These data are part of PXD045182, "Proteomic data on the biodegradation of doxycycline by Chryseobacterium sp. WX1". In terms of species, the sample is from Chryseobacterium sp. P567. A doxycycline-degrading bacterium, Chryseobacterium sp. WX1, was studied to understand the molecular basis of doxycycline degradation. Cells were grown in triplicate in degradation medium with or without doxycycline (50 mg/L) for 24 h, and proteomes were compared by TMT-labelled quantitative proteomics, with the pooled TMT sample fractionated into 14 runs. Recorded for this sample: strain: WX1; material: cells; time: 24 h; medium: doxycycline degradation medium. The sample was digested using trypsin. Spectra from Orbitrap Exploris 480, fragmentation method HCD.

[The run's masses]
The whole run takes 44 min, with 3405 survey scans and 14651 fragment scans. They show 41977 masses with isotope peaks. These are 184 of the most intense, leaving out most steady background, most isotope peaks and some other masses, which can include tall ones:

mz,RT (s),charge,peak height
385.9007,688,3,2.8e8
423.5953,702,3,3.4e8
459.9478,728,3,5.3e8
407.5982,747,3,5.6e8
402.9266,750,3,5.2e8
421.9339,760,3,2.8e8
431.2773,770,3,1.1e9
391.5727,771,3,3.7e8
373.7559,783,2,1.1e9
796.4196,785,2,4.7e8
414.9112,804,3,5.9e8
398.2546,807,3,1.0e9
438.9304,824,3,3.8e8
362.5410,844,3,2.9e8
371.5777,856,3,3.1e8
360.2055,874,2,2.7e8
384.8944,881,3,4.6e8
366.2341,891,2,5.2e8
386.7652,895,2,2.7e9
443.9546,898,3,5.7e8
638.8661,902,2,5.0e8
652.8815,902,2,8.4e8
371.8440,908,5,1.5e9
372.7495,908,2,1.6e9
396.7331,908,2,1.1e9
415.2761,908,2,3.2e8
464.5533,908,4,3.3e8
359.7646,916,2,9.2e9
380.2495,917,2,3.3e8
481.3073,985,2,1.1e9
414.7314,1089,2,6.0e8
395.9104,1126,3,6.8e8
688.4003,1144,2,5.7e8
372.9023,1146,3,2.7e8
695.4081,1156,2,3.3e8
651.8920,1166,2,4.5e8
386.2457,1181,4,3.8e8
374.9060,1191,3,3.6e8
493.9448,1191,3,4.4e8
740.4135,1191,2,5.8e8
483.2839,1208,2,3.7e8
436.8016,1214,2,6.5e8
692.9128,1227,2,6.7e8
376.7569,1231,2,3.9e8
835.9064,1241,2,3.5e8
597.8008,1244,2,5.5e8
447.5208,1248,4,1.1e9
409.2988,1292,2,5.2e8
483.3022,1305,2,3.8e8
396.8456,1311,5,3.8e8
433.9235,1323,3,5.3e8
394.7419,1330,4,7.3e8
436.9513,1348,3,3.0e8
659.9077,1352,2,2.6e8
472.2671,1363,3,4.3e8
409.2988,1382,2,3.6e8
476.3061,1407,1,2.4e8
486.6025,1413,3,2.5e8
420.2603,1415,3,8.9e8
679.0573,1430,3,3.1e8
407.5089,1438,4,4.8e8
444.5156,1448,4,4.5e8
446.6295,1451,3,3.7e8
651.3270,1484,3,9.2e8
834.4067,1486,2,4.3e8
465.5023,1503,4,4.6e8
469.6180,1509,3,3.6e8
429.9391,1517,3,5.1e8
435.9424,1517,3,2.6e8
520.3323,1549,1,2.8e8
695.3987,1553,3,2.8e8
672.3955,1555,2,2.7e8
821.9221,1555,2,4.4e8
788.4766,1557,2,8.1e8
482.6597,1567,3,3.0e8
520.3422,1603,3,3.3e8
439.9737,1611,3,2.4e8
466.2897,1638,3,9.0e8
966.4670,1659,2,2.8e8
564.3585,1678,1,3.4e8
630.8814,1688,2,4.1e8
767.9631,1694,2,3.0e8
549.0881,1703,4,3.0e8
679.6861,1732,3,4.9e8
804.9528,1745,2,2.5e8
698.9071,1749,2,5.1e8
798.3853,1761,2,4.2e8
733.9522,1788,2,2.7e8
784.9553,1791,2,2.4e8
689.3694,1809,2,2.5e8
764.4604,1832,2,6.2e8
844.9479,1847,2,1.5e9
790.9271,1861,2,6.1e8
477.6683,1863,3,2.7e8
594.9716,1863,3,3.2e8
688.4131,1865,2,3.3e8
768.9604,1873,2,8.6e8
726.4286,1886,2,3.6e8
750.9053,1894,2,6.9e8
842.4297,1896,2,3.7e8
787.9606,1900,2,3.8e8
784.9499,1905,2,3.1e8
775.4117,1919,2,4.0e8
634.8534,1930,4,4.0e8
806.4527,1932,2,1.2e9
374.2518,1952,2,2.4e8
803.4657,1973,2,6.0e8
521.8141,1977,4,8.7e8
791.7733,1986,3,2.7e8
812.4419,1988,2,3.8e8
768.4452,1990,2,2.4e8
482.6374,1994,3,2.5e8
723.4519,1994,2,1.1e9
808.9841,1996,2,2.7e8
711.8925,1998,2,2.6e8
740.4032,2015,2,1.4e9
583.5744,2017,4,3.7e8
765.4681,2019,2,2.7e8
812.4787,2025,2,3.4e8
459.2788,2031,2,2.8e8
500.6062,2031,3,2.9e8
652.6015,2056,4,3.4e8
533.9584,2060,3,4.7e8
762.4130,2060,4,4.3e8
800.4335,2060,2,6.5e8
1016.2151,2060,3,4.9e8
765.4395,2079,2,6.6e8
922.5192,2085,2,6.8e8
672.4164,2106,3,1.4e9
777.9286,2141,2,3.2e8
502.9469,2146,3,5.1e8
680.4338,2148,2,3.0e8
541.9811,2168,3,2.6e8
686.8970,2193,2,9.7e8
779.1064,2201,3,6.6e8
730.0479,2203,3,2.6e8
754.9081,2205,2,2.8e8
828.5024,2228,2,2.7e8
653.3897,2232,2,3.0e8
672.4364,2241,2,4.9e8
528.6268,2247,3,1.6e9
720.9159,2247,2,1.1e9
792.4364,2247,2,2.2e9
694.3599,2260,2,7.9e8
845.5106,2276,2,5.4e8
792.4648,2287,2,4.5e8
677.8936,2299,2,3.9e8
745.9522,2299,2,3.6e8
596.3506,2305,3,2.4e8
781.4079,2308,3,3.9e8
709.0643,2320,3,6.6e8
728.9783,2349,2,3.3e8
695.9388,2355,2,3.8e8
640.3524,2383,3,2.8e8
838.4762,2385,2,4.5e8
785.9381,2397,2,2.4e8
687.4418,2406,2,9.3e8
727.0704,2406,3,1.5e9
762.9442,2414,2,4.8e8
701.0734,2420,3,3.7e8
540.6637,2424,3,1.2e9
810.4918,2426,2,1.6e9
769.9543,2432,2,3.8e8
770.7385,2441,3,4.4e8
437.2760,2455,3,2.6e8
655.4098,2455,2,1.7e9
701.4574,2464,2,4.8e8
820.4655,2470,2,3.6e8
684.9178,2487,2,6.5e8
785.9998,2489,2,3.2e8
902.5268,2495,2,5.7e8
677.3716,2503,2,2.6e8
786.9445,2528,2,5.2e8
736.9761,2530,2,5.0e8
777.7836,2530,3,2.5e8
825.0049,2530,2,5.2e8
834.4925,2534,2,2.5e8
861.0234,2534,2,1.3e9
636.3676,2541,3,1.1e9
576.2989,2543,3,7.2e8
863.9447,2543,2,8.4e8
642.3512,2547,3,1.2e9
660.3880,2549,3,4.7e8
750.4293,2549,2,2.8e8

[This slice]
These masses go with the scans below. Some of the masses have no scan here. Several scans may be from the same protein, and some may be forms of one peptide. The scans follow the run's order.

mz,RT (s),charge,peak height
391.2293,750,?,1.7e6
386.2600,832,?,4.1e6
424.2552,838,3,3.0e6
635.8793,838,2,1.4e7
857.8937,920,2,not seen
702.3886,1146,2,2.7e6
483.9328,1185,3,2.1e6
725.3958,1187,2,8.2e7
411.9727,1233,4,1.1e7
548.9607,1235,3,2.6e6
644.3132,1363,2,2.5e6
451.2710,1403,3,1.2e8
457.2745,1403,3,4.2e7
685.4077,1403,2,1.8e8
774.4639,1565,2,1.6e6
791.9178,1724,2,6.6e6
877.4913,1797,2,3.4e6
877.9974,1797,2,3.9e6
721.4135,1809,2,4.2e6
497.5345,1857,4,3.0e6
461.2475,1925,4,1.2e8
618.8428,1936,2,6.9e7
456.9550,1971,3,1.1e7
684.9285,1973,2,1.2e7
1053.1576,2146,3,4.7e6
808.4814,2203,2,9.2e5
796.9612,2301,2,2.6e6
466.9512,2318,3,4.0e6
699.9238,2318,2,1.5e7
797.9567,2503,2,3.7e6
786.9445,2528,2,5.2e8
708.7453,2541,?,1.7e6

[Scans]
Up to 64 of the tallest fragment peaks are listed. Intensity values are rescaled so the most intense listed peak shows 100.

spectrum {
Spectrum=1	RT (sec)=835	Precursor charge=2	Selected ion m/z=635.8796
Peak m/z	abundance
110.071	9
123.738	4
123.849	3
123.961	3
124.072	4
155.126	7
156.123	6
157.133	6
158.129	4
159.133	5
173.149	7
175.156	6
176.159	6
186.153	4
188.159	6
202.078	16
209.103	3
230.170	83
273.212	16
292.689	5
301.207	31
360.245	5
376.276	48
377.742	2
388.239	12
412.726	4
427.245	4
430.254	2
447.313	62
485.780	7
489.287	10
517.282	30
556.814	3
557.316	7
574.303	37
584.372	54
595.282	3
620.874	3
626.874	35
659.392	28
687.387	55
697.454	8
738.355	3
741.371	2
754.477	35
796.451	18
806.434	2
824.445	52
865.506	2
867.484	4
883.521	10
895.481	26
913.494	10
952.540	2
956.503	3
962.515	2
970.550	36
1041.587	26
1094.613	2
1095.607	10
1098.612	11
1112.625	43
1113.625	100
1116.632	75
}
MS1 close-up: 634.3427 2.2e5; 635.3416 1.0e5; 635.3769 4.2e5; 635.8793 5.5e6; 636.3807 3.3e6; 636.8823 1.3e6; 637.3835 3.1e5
Interpretation: (+229.16)-ASEGLHAK(+229.16)
Confidence in the match: near certain, 99%
Peaks accounted for:
110.071,imm. H
209.103,HA internal
230.170,intact tag
273.212,a1
301.207,b1
360.245,a2
376.276,y1
377.742,y5++
388.239,b2
412.726,b6++
447.313,y2
485.780,y7++
489.287,a3
517.282,b3
574.303,b4
584.372,y3
626.874,precursor-H2O++
659.392,a5
687.387,b5
697.454,y4
754.477,y5
796.451,a6
806.434,b6-H2O
824.445,b6
865.506,y6-H2O
867.484,a7
883.521,y6
895.481,b7
952.540,y7-H2O
970.550,y7

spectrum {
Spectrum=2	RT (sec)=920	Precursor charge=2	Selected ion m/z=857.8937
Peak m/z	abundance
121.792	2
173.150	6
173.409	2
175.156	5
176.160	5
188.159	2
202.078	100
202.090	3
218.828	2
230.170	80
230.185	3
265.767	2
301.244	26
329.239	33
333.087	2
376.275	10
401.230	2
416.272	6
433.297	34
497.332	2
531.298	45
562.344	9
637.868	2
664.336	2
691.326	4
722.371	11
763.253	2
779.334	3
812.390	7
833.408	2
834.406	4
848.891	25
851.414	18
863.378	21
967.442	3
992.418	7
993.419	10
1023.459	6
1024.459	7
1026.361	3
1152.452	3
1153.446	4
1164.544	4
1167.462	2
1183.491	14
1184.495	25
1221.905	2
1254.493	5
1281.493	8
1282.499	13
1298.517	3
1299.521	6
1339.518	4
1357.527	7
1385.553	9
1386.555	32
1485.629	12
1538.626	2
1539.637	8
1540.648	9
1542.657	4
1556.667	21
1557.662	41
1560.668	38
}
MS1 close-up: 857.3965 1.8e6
Interpretation: (+229.16)-VSDC(+57.02)GDEC(+57.02)EGK(+229.16) with an M+1 precursor
Confidence in the match: near certain, 99%
Peaks accounted for:
230.170,intact tag
301.244,a1
329.239,b1
333.087,DC(+57.02)G internal
376.275,y1
416.272,b2
433.297,y2
531.298,b3
562.344,y3
691.326,b4
722.371,y4
833.408,y5-H2O
834.406,y5-H2O M+1
851.414,y5
863.378,b6
992.418,b7
993.419,b7 M+1
1023.459,y7
1024.459,y7 M+1
1152.452,b8
1153.446,b8 M+1
1183.491,y8
1184.495,y8 M+1
1281.493,b9
1282.499,b9 M+1
1298.517,y9
1299.521,y9 M+1
1385.553,y10
1386.555,y10 M+1

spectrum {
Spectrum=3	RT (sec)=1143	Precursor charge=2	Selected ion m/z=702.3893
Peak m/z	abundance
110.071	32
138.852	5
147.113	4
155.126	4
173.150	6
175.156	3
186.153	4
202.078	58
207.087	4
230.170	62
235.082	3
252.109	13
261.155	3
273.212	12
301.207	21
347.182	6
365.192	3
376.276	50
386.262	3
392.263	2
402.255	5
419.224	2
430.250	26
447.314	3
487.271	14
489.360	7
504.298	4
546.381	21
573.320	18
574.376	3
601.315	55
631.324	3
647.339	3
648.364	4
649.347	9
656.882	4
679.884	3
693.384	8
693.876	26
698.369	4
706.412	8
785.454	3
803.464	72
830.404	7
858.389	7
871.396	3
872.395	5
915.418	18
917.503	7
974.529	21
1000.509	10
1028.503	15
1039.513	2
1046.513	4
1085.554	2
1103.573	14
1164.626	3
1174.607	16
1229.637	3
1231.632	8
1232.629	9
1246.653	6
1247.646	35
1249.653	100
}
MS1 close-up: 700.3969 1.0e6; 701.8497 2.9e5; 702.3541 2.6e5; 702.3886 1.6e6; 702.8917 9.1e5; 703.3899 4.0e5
Interpretation: (+229.16)-AEGNPC(+57.02)GIK(+229.16)
Confidence in the match: near certain, 99%
Peaks accounted for:
230.170,intact tag
273.212,a1
301.207,b1
376.276,y1
402.255,a2
430.250,b2
487.271,b3
489.360,y2
546.381,y3
573.320,a4
601.315,b4
693.384,precursor-H2O++
693.876,precursor-NH3++
698.369,b5
706.412,y4
803.464,y5
830.404,a6
858.389,b6
915.418,b7
917.503,y6
974.529,y7
1000.509,a8
1028.503,b8
1085.554,y8-H2O
1103.573,y8

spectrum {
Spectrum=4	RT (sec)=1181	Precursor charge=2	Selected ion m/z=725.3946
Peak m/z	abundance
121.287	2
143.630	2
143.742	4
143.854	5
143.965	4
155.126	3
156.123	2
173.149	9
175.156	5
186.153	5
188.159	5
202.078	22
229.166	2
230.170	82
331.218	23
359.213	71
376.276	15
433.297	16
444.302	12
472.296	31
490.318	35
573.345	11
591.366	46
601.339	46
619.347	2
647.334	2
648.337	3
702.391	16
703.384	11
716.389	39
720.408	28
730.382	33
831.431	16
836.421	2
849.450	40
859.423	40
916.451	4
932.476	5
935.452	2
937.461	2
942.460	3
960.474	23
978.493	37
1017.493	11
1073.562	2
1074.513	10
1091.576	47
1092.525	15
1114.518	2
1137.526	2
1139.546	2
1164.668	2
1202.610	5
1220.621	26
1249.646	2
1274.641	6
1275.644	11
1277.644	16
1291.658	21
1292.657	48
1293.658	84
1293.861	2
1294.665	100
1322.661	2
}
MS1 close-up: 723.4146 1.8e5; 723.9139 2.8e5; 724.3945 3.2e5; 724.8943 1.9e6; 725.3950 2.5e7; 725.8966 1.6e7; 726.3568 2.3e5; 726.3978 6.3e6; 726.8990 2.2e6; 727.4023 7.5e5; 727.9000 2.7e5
Interpretation: (+229.16)-ELEEETGGK(+229.16)
Confidence in the match: near certain, 99%
Peaks accounted for:
230.170,intact tag
331.218,a1
359.213,b1
376.276,y1
433.297,y2
444.302,a2
472.296,b2
490.318,y3
573.345,a3
591.366,y4
601.339,b3
702.391,y5-H2O
703.384,y5-NH3
716.389,precursor-H2O++
720.408,y5
730.382,b4
831.431,a5
849.450,y6
859.423,b5
932.476,a6
942.460,b6-H2O
960.474,b6
978.493,y7
1017.493,b7
1073.562,y8-H2O
1074.513,b8
1091.576,y8

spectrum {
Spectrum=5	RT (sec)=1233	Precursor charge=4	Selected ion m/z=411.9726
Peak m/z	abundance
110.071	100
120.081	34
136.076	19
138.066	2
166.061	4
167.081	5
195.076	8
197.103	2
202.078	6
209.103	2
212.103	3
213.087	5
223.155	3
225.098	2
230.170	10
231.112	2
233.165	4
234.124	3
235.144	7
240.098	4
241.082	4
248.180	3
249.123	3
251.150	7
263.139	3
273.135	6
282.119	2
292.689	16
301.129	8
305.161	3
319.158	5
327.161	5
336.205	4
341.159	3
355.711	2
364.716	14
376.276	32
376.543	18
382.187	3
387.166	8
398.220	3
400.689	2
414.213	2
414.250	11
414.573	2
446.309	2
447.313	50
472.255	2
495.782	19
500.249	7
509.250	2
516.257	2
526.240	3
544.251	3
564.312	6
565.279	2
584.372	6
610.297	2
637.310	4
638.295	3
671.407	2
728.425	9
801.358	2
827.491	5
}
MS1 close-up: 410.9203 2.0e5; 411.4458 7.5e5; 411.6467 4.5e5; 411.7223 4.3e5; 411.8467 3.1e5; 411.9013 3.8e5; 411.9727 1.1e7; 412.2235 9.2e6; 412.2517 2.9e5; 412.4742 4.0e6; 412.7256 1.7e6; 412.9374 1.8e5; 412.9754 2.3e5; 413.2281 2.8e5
Interpretation: QEFLHYVGSHAK(+229.16)
Confidence in the match: near certain, 99%
Peaks accounted for:
110.071,imm. H
120.081,imm. F
136.076,imm. Y
197.103,SH-CO internal
209.103,HA internal
223.155,LH-CO internal
225.098,SH internal
230.170,intact tag
235.144,YV-CO internal
240.098,b2-H2O
241.082,b2-NH3
251.150,LH internal
263.139,YV internal
273.135,HY-CO internal
282.119,GSH internal
292.689,y3++
301.129,HY internal
319.158,b5-H2O++
336.205,y4++
355.711,y5-H2O++
364.716,y5++
376.276,y1
376.543,y8+++
387.166,b3-H2O
398.220,FLH internal
400.689,b6-H2O++
414.213,LHY internal
414.250,y6++
447.313,y2
495.782,y7++
500.249,b4-H2O
564.312,y8++
584.372,y3
637.310,b5-H2O
638.295,b5-NH3
671.407,y4
728.425,y5
801.358,b6-NH3
827.491,y6

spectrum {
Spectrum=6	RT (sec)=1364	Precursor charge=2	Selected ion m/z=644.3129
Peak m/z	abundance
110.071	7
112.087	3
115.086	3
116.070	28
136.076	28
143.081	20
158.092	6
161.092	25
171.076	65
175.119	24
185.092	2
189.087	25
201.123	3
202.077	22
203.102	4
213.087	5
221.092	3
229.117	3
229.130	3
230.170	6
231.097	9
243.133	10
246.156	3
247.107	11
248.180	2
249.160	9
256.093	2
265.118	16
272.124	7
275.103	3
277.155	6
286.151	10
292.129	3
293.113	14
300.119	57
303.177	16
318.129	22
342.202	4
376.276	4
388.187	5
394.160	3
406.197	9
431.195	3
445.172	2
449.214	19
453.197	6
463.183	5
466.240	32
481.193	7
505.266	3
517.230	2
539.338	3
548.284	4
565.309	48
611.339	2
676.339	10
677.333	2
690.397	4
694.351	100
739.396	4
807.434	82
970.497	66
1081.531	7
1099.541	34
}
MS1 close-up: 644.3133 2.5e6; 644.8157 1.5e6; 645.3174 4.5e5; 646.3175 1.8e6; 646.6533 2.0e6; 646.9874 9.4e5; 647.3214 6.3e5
Interpretation: STEYIEVYGAR
Confidence in the match: near certain, 99%
Peaks accounted for:
112.087,imm. R-NH3
136.076,imm. Y
158.092,y1-NH3
161.092,a2
171.076,b2-H2O
175.119,y1
189.087,b2
201.123,EV-CO internal
203.102,TE-CO internal
213.087,TE-H2O internal
221.092,YG internal
229.117,EV internal
229.130,y2-NH3
231.097,TE internal
243.133,IE internal
246.156,y2
249.160,YI-CO internal
265.118,EY-CO internal
275.103,EY-H2O internal
277.155,YI internal
286.151,y3-NH3
292.129,YGA internal
293.113,EY internal
300.119,b3-H2O
303.177,y3
318.129,b3
342.202,IEV internal
388.187,EYI-H2O internal
394.160,TEY internal
406.197,EYI internal
449.214,y4-NH3
453.197,a4
463.183,b4-H2O
466.240,y4
481.193,b4
505.266,YIEV internal
548.284,y5-NH3
565.309,y5
676.339,y6-H2O
694.351,y6
807.434,y7
970.497,y8
1081.531,y9-H2O
1099.541,y9

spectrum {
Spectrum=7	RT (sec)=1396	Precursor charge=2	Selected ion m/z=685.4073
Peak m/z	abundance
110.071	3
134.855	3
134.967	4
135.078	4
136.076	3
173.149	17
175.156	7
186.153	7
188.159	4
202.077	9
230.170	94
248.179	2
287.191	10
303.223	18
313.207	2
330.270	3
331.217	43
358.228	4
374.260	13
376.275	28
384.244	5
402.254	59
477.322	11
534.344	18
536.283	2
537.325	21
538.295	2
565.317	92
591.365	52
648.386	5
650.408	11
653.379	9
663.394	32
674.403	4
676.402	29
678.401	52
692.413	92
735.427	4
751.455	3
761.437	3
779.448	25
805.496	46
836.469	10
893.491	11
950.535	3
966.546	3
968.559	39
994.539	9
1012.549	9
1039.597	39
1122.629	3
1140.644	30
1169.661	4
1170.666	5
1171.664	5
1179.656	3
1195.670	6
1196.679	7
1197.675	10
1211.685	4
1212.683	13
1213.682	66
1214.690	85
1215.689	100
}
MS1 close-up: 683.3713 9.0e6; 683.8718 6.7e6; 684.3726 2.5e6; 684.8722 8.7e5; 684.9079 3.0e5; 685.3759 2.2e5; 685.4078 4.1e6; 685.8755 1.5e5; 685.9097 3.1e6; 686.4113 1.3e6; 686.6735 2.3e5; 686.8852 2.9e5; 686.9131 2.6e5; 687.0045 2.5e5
Interpretation: (+229.16)-TAYITGGTK(+229.16)
Confidence in the match: near certain, 99%
Peaks accounted for:
136.076,imm. Y
230.170,intact tag
303.223,a1
331.217,b1
374.260,a2
376.275,y1
384.244,b2-H2O
402.254,b2
477.322,y2
534.344,y3
537.325,a3
565.317,b3
591.365,y4
650.408,a4
674.403,y5-H2O
676.402,precursor-H2O++
678.401,b4
692.413,y5
751.455,a5
761.437,b5-H2O
779.448,b5
805.496,y6
836.469,b6
893.491,b7
966.546,a8
968.559,y7
994.539,b8
1039.597,y8

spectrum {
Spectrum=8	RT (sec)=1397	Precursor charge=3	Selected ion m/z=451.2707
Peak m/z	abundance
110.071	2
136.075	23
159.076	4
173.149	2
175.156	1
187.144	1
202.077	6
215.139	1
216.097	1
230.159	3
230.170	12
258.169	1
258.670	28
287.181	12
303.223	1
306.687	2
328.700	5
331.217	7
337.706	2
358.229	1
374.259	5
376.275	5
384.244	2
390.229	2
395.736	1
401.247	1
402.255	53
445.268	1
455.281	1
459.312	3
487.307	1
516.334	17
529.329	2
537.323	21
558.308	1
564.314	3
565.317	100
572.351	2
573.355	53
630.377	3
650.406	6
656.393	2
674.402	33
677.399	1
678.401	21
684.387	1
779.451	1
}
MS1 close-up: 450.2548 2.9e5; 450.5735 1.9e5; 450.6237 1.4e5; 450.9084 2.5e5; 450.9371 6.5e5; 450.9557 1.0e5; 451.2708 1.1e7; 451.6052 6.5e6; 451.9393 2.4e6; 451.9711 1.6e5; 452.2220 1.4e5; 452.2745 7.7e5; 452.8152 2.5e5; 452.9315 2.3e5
Relative to scan 7, this peptide measures about 18.01 Da lighter. Recurring here: scan 7's b1, b2, b3, b4, b5 and y1. Shifted by that mass: scan 7's y2 to 459.312, y3 to 516.334, y4 to 573.355, y5 to 674.402.
Interpretation: (+229.16)-TAYITGGT(-18.01)K(+229.16)
Confidence in the match: very likely, 90%
Peaks accounted for:
136.075,imm. Y
159.076,TG internal
187.144,IT-CO internal
215.139,IT internal
216.097,TGG internal
230.159,y2++
230.170,intact tag
258.670,y3++
287.181,y4++
303.223,a1
328.700,y5-H2O++
331.217,b1
337.706,y5++
374.259,a2
376.275,y1
384.244,b2-H2O
402.255,b2
445.268,precursor-H2O+++
459.312,y2
516.334,y3
537.323,a3
565.317,b3
573.355,y4
650.406,a4
656.393,y5-H2O
674.402,y5
678.401,b4
779.451,b5

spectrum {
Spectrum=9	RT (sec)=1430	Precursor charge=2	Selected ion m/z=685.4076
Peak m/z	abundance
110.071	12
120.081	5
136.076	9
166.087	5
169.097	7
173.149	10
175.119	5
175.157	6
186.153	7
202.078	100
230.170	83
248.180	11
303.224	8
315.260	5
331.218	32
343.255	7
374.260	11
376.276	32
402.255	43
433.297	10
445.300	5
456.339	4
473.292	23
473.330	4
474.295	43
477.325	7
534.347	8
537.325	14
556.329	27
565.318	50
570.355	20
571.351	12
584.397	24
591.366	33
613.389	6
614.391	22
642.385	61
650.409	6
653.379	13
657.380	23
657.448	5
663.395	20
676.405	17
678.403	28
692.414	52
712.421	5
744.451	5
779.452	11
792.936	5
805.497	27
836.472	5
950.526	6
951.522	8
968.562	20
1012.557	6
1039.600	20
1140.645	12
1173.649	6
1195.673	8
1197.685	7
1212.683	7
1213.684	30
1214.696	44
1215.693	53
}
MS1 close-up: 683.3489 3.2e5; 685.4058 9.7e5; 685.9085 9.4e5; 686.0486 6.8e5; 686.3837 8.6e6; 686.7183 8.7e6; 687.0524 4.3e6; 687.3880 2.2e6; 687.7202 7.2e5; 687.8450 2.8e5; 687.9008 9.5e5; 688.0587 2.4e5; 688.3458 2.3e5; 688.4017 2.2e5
Same precursor as scan 7. Recurring here: scan 7's y1, y2, y3, y4, y5, y6, y7 and y8.
Interpretation: (+229.16)-TAYITGGTK(+229.16)
Confidence in the match: near certain, 99%
Peaks accounted for:
136.076,imm. Y
230.170,intact tag
303.224,a1
331.218,b1
374.260,a2
376.276,y1
402.255,b2
477.325,y2
534.347,y3
537.325,a3
565.318,b3
591.366,y4
650.409,a4
676.405,precursor-H2O++
678.403,b4
692.414,y5
779.452,b5
805.497,y6
836.472,b6
968.562,y7
1039.600,y8

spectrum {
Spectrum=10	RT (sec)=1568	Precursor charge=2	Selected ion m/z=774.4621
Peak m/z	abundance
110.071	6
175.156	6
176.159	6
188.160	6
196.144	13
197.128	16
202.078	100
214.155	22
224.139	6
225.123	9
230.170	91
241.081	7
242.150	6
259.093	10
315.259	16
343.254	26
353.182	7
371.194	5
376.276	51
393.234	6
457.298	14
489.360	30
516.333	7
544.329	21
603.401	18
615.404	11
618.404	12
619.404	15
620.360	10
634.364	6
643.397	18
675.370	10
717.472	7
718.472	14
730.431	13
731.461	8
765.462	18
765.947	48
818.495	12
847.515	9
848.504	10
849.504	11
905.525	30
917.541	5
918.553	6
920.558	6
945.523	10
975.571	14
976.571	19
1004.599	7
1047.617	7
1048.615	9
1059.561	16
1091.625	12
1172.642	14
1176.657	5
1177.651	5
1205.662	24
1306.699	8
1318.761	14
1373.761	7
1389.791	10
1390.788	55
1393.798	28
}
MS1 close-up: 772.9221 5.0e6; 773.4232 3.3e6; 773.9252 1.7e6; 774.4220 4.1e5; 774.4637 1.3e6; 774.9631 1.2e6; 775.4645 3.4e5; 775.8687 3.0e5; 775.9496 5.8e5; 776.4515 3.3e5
Interpretation: (+229.16)-LNSVSSQNLK(+229.16)
Confidence in the match: near certain, 99%
Peaks accounted for:
230.170,intact tag
315.259,a1
343.254,b1
376.276,y1
457.298,b2
489.360,y2
516.333,a3
544.329,b3
603.401,y3
615.404,a4
643.397,b4
730.431,b5
731.461,y4
765.462,precursor-H2O++
765.947,precursor-NH3++
818.495,y5
905.525,y6
945.523,b7
1004.599,y7
1059.561,b8
1091.625,y8
1172.642,b9
1205.662,y9

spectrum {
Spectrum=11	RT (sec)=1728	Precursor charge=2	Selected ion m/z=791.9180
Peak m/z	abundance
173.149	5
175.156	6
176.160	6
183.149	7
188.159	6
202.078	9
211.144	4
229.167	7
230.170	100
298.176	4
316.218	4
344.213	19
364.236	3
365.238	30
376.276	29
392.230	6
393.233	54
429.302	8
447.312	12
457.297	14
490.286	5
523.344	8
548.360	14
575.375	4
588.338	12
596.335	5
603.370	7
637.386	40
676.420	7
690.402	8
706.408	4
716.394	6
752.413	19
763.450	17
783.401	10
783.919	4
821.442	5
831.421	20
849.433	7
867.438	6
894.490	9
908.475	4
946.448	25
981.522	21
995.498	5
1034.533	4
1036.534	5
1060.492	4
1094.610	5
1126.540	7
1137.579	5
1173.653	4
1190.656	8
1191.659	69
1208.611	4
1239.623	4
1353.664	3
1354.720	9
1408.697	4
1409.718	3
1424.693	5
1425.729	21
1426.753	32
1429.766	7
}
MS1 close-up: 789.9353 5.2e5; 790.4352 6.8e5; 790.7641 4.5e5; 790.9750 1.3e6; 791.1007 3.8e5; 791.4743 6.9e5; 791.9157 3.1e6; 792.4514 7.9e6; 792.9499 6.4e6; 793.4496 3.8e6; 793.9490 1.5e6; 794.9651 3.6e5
Interpretation: (+229.16)-NLMQDN(+0.98)NFK(+229.16)
Confidence in the match: near certain, 99%
Peaks accounted for:
230.170,intact tag
316.218,a1
344.213,b1
376.276,y1
429.302,a2
457.297,b2
523.344,y2
588.338,b3
637.386,y3
716.394,b4
752.413,y4
783.401,precursor-NH3++
831.421,b5
849.433,y5-H2O
867.438,y5
946.448,b6
995.498,y6
1060.492,b7
1126.540,y7
1239.623,y8

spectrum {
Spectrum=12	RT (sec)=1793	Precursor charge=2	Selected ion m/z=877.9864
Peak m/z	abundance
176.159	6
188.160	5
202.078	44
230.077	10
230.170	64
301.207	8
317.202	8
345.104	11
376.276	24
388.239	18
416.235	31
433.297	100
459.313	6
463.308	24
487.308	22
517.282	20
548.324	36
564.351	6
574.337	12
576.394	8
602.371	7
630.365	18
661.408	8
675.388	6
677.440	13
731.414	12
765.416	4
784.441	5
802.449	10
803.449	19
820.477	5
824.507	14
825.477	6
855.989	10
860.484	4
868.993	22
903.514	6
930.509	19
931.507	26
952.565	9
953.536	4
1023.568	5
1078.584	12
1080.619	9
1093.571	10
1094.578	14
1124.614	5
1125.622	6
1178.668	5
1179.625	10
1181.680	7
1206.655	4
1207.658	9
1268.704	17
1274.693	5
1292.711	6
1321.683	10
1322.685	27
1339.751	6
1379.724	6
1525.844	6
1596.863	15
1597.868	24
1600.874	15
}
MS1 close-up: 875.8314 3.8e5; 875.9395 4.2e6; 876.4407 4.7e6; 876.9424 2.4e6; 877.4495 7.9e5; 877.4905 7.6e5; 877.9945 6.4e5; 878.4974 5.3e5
Interpretation: (+229.16)-ADTITAQYIN(+0.98)GK(+229.16) with an M+1 precursor
Confidence in the match: very likely, 90%
Peaks accounted for:
230.170,intact tag
301.207,b1
376.276,y1
388.239,a2
416.235,b2
433.297,y2
517.282,b3
548.324,y3
602.371,a4
630.365,b4
661.408,y4
731.414,b5
784.441,b6-H2O
802.449,b6
803.449,b6 M+1
930.509,b7
931.507,b7 M+1
1023.568,y7
1093.571,b8
1094.578,b8 M+1
1124.614,y8
1125.622,y8 M+1
1178.668,a9
1206.655,b9
1207.658,b9 M+1
1321.683,b10
1322.685,b10 M+1

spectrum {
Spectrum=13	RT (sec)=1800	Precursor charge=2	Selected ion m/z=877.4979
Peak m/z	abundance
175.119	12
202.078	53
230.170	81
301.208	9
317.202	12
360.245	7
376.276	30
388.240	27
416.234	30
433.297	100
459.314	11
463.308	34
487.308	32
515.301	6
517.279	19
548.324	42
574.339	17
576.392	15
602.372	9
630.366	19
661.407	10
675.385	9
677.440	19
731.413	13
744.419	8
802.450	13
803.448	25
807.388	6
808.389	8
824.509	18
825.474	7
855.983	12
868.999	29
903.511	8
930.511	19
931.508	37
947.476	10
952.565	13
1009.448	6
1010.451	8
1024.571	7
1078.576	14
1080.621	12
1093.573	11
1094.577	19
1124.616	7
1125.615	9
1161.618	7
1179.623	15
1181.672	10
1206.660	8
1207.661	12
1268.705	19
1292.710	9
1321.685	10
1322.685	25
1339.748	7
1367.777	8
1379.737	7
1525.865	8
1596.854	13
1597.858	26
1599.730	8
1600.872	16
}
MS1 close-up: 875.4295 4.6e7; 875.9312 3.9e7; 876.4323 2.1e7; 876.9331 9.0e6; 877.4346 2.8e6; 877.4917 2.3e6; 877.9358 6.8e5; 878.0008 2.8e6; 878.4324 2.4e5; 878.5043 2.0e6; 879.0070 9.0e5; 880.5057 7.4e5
Interpretation: (+229.16)-ADTITAQYIN(+0.98)GK(+229.16)
Confidence in the match: very likely, 90%
Peaks accounted for:
230.170,intact tag
301.208,b1
376.276,y1
388.240,a2
416.234,b2
433.297,y2
517.279,b3
548.324,y3
602.372,a4
630.366,b4
661.407,y4
731.413,b5
802.450,b6
930.511,b7
1093.573,b8
1124.616,y8
1125.615,y8 M+1
1206.660,b9
1321.685,b10

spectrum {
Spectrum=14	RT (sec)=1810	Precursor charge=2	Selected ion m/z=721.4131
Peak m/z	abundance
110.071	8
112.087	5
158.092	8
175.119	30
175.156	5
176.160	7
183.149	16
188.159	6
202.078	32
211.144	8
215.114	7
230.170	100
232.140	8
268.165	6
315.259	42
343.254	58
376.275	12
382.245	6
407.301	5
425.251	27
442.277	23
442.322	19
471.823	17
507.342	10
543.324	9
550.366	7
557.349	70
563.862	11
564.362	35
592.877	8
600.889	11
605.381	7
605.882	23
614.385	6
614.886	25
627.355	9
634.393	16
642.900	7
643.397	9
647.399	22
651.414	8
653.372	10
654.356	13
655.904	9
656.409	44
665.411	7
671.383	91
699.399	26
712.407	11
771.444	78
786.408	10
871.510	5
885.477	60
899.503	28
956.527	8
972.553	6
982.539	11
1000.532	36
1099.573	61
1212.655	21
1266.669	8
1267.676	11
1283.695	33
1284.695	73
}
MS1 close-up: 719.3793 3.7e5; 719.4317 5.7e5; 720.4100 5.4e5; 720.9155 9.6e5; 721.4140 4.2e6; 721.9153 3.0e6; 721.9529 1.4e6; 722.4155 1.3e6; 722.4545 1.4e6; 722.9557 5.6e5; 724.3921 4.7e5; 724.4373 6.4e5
Interpretation: (+229.16)-IVDVDQTPIGR
Confidence in the match: near certain, 99%
Peaks accounted for:
112.087,imm. R-NH3
158.092,y1-NH3
175.119,y1
183.149,PI-CO internal
211.144,PI internal
215.114,y2-NH3
230.170,intact tag
232.140,y2
268.165,PIG internal
315.259,a1
343.254,b1
425.251,y4-NH3
442.277,y4
442.322,b2
543.324,y5
557.349,b3
653.372,y6-H2O
654.356,y6-NH3
671.383,y6
712.407,precursor-H2O++
771.444,b5
786.408,y7
871.510,a6
885.477,y8
899.503,b6
982.539,b7-H2O
1099.573,y10

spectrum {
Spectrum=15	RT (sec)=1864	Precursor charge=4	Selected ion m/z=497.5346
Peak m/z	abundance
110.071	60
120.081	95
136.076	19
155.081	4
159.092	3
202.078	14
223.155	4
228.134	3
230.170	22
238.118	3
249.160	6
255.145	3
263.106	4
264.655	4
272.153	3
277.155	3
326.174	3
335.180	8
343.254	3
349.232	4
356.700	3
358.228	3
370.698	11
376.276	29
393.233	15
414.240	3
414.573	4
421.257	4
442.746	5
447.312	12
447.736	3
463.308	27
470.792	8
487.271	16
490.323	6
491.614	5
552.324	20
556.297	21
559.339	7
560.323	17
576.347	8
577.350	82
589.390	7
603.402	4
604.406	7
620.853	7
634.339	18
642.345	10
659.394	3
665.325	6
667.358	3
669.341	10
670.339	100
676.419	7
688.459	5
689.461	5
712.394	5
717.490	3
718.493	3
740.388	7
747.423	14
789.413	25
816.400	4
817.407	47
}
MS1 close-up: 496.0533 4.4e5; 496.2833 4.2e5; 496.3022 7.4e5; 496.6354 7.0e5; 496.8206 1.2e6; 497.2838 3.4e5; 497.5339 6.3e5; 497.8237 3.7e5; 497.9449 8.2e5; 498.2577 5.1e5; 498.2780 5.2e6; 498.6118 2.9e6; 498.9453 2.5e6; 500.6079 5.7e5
Interpretation: (+229.16)-QEFLHYVGSHAK(+229.16)L
Confidence in the match: very likely, 90%
Peaks accounted for:
110.071,imm. H
120.081,imm. F
136.076,imm. Y
230.170,intact tag
349.232,y4++
358.228,b1
414.240,y9+++
414.573,y9+++ M+1
421.257,y6++
442.746,b5++
470.792,y7++
487.271,b2
552.324,y8++
620.853,y9++
634.339,b3
747.423,b4

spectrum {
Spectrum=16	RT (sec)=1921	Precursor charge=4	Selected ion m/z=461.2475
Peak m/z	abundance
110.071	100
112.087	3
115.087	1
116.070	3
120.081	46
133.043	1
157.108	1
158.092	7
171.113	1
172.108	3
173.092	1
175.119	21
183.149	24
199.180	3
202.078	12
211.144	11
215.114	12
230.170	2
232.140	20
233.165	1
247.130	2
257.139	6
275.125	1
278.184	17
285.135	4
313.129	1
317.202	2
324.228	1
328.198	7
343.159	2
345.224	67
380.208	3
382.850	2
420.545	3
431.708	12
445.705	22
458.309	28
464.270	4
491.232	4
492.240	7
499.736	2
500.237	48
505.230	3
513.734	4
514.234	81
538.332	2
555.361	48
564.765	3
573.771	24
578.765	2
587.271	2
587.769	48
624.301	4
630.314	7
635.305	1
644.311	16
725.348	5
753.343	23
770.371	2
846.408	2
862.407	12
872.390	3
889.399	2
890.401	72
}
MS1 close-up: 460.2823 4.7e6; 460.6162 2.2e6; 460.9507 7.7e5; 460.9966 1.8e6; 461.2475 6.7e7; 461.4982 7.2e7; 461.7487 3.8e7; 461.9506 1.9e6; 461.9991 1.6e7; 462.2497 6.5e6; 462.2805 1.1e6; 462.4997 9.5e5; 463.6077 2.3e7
Interpretation: (+229.16)-SFC(+57.02)EHHFLPIIGR
Confidence in the match: near certain, 99%
Peaks accounted for:
110.071,imm. H
112.087,imm. R-NH3
120.081,imm. F
133.043,imm. C(cam)
157.108,y1-H2O
158.092,y1-NH3
171.113,IG internal
175.119,y1
183.149,LP-CO internal
211.144,LP internal
215.114,y2-NH3
230.170,intact tag
232.140,y2
247.130,HH-CO internal
257.139,HF-CO internal
275.125,HH internal
278.184,y5++
285.135,HF internal
317.202,b1
324.228,LPI internal
328.198,y3-NH3
343.159,b6+++
345.224,y3
445.705,b5++
458.309,y4
464.270,b2
505.230,b6-H2O++
514.234,b6++
538.332,y5-NH3
555.361,y5
578.765,b7-H2O++
587.769,b7++
624.301,b3
635.305,b8-H2O++
644.311,b8++
725.348,a4
753.343,b4
862.407,a5
872.390,b5-H2O
890.401,b5

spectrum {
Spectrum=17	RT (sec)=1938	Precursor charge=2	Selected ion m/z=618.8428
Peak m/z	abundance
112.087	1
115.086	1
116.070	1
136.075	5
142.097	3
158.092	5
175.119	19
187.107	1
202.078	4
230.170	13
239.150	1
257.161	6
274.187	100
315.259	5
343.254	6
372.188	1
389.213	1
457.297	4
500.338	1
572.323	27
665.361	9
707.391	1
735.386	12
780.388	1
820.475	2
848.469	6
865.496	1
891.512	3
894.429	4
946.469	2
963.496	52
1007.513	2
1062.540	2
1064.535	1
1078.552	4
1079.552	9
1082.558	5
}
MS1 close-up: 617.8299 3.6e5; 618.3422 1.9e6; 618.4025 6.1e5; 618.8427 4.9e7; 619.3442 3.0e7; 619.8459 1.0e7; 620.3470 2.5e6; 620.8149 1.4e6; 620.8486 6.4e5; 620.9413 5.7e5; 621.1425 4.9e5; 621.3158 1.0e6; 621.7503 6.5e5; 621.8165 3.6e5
Interpretation: (+229.16)-LNDYLDVR
Confidence in the match: near certain, 99%
Peaks accounted for:
112.087,imm. R-NH3
136.075,imm. Y
158.092,y1-NH3
175.119,y1
230.170,intact tag
257.161,y2-NH3
274.187,y2
315.259,a1
343.254,b1
372.188,y3-NH3
389.213,y3
457.297,b2
572.323,b3
665.361,y5
707.391,a4
735.386,b4
780.388,y6
820.475,a5
848.469,b5
894.429,y7
946.469,b6-NH3
963.496,b6

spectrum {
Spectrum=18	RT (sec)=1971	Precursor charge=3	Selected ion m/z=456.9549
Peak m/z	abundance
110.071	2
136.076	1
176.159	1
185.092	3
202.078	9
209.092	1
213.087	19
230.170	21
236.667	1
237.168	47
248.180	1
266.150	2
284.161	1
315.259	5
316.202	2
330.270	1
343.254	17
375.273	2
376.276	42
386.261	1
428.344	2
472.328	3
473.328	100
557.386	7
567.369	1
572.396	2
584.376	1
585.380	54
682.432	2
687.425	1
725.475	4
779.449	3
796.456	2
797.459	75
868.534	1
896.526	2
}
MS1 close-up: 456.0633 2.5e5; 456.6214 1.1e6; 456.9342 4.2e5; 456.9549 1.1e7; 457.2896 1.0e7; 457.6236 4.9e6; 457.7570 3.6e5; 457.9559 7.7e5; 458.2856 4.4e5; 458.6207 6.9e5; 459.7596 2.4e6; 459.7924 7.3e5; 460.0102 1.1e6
Interpretation: (+229.16)-LLEPDVPK(+229.16)
Confidence in the match: near certain, 99%
Peaks accounted for:
185.092,PD-CO internal
213.087,PD internal
230.170,intact tag
237.168,y2++
315.259,a1
343.254,b1
376.276,y1
428.344,a2
473.328,y2
557.386,a3
567.369,b3-H2O
572.396,y3
585.380,b3
682.432,b4
687.425,y4
779.449,b5-H2O
797.459,b5
868.534,a6
896.526,b6

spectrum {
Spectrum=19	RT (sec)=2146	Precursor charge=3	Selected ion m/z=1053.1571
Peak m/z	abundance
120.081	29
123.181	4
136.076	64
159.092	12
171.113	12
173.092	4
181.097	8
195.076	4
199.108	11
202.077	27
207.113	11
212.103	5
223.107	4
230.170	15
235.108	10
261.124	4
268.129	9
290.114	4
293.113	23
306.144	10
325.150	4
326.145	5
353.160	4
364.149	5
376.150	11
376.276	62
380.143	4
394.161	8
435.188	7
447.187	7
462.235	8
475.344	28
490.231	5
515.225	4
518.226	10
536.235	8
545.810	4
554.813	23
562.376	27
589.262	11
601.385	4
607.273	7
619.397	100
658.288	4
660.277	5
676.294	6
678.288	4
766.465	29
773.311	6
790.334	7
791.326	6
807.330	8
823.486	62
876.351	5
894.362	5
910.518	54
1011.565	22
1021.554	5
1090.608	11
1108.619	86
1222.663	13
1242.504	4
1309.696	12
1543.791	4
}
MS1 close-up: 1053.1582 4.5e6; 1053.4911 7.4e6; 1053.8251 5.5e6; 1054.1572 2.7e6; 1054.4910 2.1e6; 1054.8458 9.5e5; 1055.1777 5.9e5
Interpretation: AAYETASNPSWGSYESFSNPTSGFGSVK(+229.16)
Confidence in the match: near certain, 99%
Peaks accounted for:
120.081,imm. F
136.076,imm. Y
159.092,imm. W
171.113,PT-CO internal
173.092,TA internal
181.097,PT-H2O internal
199.108,PT internal
207.113,AY-CO internal
212.103,NP internal
230.170,intact tag
235.108,AY internal
293.113,YE internal
306.144,b3
364.149,AYE internal
376.150,YET-H2O internal
376.276,y1
380.143,SYE internal
394.161,YET internal
435.188,b4
475.344,y2
490.231,PTSGF internal
515.225,PSWGS internal
518.226,b5-H2O
536.235,b5
545.810,y9-H2O++
554.813,y9++
562.376,y3
589.262,b6-H2O
601.385,y4-H2O
607.273,b6
619.397,y4
676.294,b7-H2O
678.288,PSWGSY internal
766.465,y5
790.334,b8-H2O
791.326,b8-NH3
823.486,y6
910.518,y7
1011.565,y8
1090.608,y9-H2O
1108.619,y9
1222.663,y10
1309.696,y11
1543.791,y13

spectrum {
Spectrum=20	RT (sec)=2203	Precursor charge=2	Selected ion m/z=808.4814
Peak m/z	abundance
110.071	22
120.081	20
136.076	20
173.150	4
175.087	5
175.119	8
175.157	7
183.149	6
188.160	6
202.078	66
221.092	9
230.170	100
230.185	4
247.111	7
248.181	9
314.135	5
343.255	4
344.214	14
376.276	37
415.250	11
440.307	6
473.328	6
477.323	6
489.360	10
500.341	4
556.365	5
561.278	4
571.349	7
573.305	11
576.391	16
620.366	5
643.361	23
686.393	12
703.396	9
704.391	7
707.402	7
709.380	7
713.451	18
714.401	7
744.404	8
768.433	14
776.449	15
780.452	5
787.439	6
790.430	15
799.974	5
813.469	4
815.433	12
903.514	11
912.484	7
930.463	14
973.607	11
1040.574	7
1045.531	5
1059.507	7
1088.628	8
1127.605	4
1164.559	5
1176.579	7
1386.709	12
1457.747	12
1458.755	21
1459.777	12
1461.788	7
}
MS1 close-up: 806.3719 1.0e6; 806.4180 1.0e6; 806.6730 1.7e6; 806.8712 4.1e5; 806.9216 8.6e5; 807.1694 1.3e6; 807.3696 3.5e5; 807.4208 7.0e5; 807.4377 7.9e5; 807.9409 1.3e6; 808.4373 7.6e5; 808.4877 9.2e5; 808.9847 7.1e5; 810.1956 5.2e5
Interpretation: (+229.16)-NAIDFIHSIK(+229.16)
Confidence in the match: near certain, 99%
Peaks accounted for:
110.071,imm. H
120.081,imm. F
230.170,intact tag
344.214,b1
376.276,y1
415.250,b2
489.360,y2
500.341,a3
576.391,y3
643.361,b4
713.451,y4
790.430,b5
799.974,precursor-NH3++
903.514,b6
973.607,y6
1040.574,b7
1088.628,y7
1127.605,b8

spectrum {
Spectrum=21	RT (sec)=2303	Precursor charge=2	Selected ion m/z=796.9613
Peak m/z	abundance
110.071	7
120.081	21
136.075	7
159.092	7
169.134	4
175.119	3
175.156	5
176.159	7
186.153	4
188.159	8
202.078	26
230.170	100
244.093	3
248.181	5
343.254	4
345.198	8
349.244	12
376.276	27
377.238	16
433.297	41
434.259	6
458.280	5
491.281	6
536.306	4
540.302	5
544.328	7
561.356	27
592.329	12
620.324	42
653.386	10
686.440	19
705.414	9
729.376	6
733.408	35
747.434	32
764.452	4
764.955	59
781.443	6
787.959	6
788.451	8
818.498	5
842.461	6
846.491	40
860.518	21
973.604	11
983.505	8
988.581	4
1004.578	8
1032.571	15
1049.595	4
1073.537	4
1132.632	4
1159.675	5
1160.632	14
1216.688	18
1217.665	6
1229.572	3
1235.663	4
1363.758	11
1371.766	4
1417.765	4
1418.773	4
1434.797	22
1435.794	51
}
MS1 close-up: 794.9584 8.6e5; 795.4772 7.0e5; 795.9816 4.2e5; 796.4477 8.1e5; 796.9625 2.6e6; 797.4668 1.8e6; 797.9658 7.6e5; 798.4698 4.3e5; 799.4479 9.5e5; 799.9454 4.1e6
Interpretation: (+229.16)-FGGEILWQGK(+229.16)
Confidence in the match: near certain, 99%
Peaks accounted for:
120.081,imm. F
159.092,imm. W
230.170,intact tag
244.093,GGE internal
349.244,a1
376.276,y1
377.238,b1
433.297,y2
434.259,b2
491.281,b3
544.328,y3-NH3
561.356,y3
592.329,a4
620.324,b4
705.414,a5
733.408,b5
747.434,y4
787.959,precursor-H2O++
788.451,precursor-NH3++
818.498,a6
846.491,b6
860.518,y5
973.604,y6
1004.578,a7
1032.571,b7
1132.632,a8
1159.675,y8
1160.632,b8
1216.688,y9

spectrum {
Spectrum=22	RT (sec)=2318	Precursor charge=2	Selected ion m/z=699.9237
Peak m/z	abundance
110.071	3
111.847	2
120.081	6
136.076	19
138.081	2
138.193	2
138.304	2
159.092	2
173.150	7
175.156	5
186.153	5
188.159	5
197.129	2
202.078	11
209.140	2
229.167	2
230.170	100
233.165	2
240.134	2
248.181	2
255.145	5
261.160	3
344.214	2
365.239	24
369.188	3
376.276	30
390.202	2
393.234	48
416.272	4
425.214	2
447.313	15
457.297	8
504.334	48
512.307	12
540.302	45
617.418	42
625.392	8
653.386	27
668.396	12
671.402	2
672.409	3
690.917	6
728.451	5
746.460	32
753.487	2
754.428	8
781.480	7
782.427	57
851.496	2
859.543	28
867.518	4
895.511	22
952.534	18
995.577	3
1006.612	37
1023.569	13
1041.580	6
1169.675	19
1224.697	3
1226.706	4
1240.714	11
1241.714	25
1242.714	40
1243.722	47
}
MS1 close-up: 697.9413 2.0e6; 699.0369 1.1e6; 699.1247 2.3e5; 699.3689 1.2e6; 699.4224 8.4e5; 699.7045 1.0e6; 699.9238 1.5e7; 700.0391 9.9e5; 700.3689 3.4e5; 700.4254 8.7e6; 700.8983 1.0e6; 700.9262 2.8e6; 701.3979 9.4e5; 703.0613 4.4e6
Interpretation: (+229.16)-YFLELGAK(+229.16)
Confidence in the match: near certain, 99%
Peaks accounted for:
120.081,imm. F
136.076,imm. Y
230.170,intact tag
233.165,FL-CO internal
261.160,FL internal
365.239,a1
376.276,y1
390.202,FLE internal
393.234,b1
447.313,y2
504.334,y3
512.307,a2
540.302,b2
617.418,y4
625.392,a3
653.386,b3
690.917,precursor-H2O++
728.451,y5-H2O
746.460,y5
782.427,b4
859.543,y6
867.518,a5
895.511,b5
952.534,b6
995.577,a7
1006.612,y7
1023.569,b7

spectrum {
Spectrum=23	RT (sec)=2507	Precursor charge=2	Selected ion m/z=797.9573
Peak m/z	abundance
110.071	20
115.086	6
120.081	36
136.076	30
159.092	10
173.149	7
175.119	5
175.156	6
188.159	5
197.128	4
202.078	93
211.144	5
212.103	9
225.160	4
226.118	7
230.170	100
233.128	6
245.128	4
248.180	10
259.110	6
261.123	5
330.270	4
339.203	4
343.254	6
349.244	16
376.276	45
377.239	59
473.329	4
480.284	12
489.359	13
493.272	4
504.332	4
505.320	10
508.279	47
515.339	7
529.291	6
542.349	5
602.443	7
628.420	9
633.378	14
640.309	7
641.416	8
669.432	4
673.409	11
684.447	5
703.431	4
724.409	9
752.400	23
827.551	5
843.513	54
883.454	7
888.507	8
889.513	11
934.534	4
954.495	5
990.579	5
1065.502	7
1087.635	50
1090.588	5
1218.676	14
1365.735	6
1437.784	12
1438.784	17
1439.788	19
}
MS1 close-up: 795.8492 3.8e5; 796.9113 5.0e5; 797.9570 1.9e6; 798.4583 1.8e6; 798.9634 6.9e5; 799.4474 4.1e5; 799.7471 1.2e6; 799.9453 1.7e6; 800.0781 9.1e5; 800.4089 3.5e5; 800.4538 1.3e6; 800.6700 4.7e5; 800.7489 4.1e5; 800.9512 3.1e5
Interpretation: (+229.16)-FMPFPLQEK(+229.16)
Confidence in the match: near certain, 99%
Peaks accounted for:
120.081,imm. F
211.144,PL internal
230.170,intact tag
245.128,PF internal
339.203,PLQ internal
349.244,a1
376.276,y1
377.239,b1
480.284,a2
505.320,y2
508.279,b2
633.378,y3
724.409,a4
752.400,b4
843.513,y5
990.579,y6
1087.635,y7
1090.588,b7
1218.676,y8

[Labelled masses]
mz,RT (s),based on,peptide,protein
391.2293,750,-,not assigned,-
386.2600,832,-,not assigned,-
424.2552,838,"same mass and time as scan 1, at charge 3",(+229.16)-ASEGLHAK(+229.16),dapA
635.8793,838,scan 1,(+229.16)-ASEGLHAK(+229.16),dapA
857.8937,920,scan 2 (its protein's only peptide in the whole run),(+229.16)-VSDC(+57.02)GDEC(+57.02)EGK(+229.16) with an M+1 precursor,VCBS repeat-containing protein (A0A411DU47) (rests on one peptide)
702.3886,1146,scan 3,(+229.16)-AEGNPC(+57.02)GIK(+229.16),dapA
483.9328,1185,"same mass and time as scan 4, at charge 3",(+229.16)-ELEEETGGK(+229.16),Short-chain dehydrogenase (A0A0N0IUV3)
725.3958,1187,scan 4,(+229.16)-ELEEETGGK(+229.16),Short-chain dehydrogenase (A0A0N0IUV3)
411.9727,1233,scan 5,QEFLHYVGSHAK(+229.16),folE
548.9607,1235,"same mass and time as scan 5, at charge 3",QEFLHYVGSHAK(+229.16),folE
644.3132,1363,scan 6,STEYIEVYGAR,UvrABC system protein A (A0A0N0IVN5)
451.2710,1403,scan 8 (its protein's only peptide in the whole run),(+229.16)-TAYITGGT(-18.01)K(+229.16),SDR family oxidoreductase (A0A411DIK6) (rests on one peptide)
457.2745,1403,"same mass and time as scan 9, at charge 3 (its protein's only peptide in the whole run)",(+229.16)-TAYITGGTK(+229.16),SDR family oxidoreductase (A0A411DIK6) (rests on one peptide)
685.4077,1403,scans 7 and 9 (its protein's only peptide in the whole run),(+229.16)-TAYITGGTK(+229.16),SDR family oxidoreductase (A0A411DIK6) (rests on one peptide)
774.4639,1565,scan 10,(+229.16)-LNSVSSQNLK(+229.16),a variant or close relative of NTF2-like N-terminal transpeptidase (A0A411DRM0)
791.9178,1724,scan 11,(+229.16)-NLMQDN(+0.98)NFK(+229.16),NTF2-like N-terminal transpeptidase (A0A411DRM0)
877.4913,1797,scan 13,(+229.16)-ADTITAQYIN(+0.98)GK(+229.16),UvrABC system protein A (A0A0N0IVN5)
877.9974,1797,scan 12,(+229.16)-ADTITAQYIN(+0.98)GK(+229.16) with an M+1 precursor,UvrABC system protein A (A0A0N0IVN5)
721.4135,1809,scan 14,(+229.16)-IVDVDQTPIGR,UvrABC system protein A (A0A0N0IVN5)
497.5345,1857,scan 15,(+229.16)-QEFLHYVGSHAK(+229.16)L,folE
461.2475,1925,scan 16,(+229.16)-SFC(+57.02)EHHFLPIIGR,folE
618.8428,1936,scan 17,(+229.16)-LNDYLDVR,PorT family protein (A0A411DLV0)
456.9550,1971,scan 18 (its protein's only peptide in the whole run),(+229.16)-LLEPDVPK(+229.16),"Murein L,D-transpeptidase (A0AAD1DXA1) (rests on one peptide)"
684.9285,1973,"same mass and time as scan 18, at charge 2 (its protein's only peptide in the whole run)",(+229.16)-LLEPDVPK(+229.16),"Murein L,D-transpeptidase (A0AAD1DXA1) (rests on one peptide)"
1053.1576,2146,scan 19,AAYETASNPSWGSYESFSNPTSGFGSVK(+229.16),NTF2-like N-terminal transpeptidase (A0A411DRM0)
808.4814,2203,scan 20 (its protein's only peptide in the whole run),(+229.16)-NAIDFIHSIK(+229.16),trpA (rests on one peptide)
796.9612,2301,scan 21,(+229.16)-FGGEILWQGK(+229.16),UvrABC system protein A (A0A0N0IVN5)
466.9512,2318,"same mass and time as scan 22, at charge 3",(+229.16)-YFLELGAK(+229.16),Short-chain dehydrogenase (A0A0N0IUV3)
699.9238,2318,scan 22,(+229.16)-YFLELGAK(+229.16),Short-chain dehydrogenase (A0A0N0IUV3)
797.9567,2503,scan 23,(+229.16)-FMPFPLQEK(+229.16),PorT family protein (A0A411DLV0)
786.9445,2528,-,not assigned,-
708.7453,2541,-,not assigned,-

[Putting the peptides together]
- Scans 1 and 3: 2 peptides of 4-hydroxy-tetrahydrodipicolinate synthase (dapA, A0A411DPY6, Chryseobacterium indologenes). These scans cover residues 247-255 and 275-282 of its 290 residues.
- Scans 4 and 22: 2 peptides of Short-chain dehydrogenase (AOB46_17190, A0A0N0IUV3, Chryseobacterium indologenes). These scans cover residues 35-42 and 59-67 of its 293 residues.
- Scans 5, 15 and 16: 3 peptides of GTP cyclohydrolase 1 (folE, A0A0N0IVD2, Chryseobacterium indologenes). These scans cover residues 105-117 and 208-220 of its 222 residues.
- Scans 6, 12, 13, 14 and 21: 4 peptides of UvrABC system protein A (AOB46_12885, A0A0N0IVN5, Chryseobacterium indologenes). These scans cover residues 4-14, 572-581, 588-599 and 687-697 of its 942 residues.
- Scans 10, 11 and 19: 3 peptides of NTF2-like N-terminal transpeptidase (EU348_18255, A0A411DRM0, Chryseobacterium indologenes) or of its close relatives.
- Scans 17 and 23: 2 peptides of PorT family protein (EU348_09140, A0A411DLV0, Chryseobacterium indologenes). These scans cover residues 89-96 and 128-136 of its 260 residues.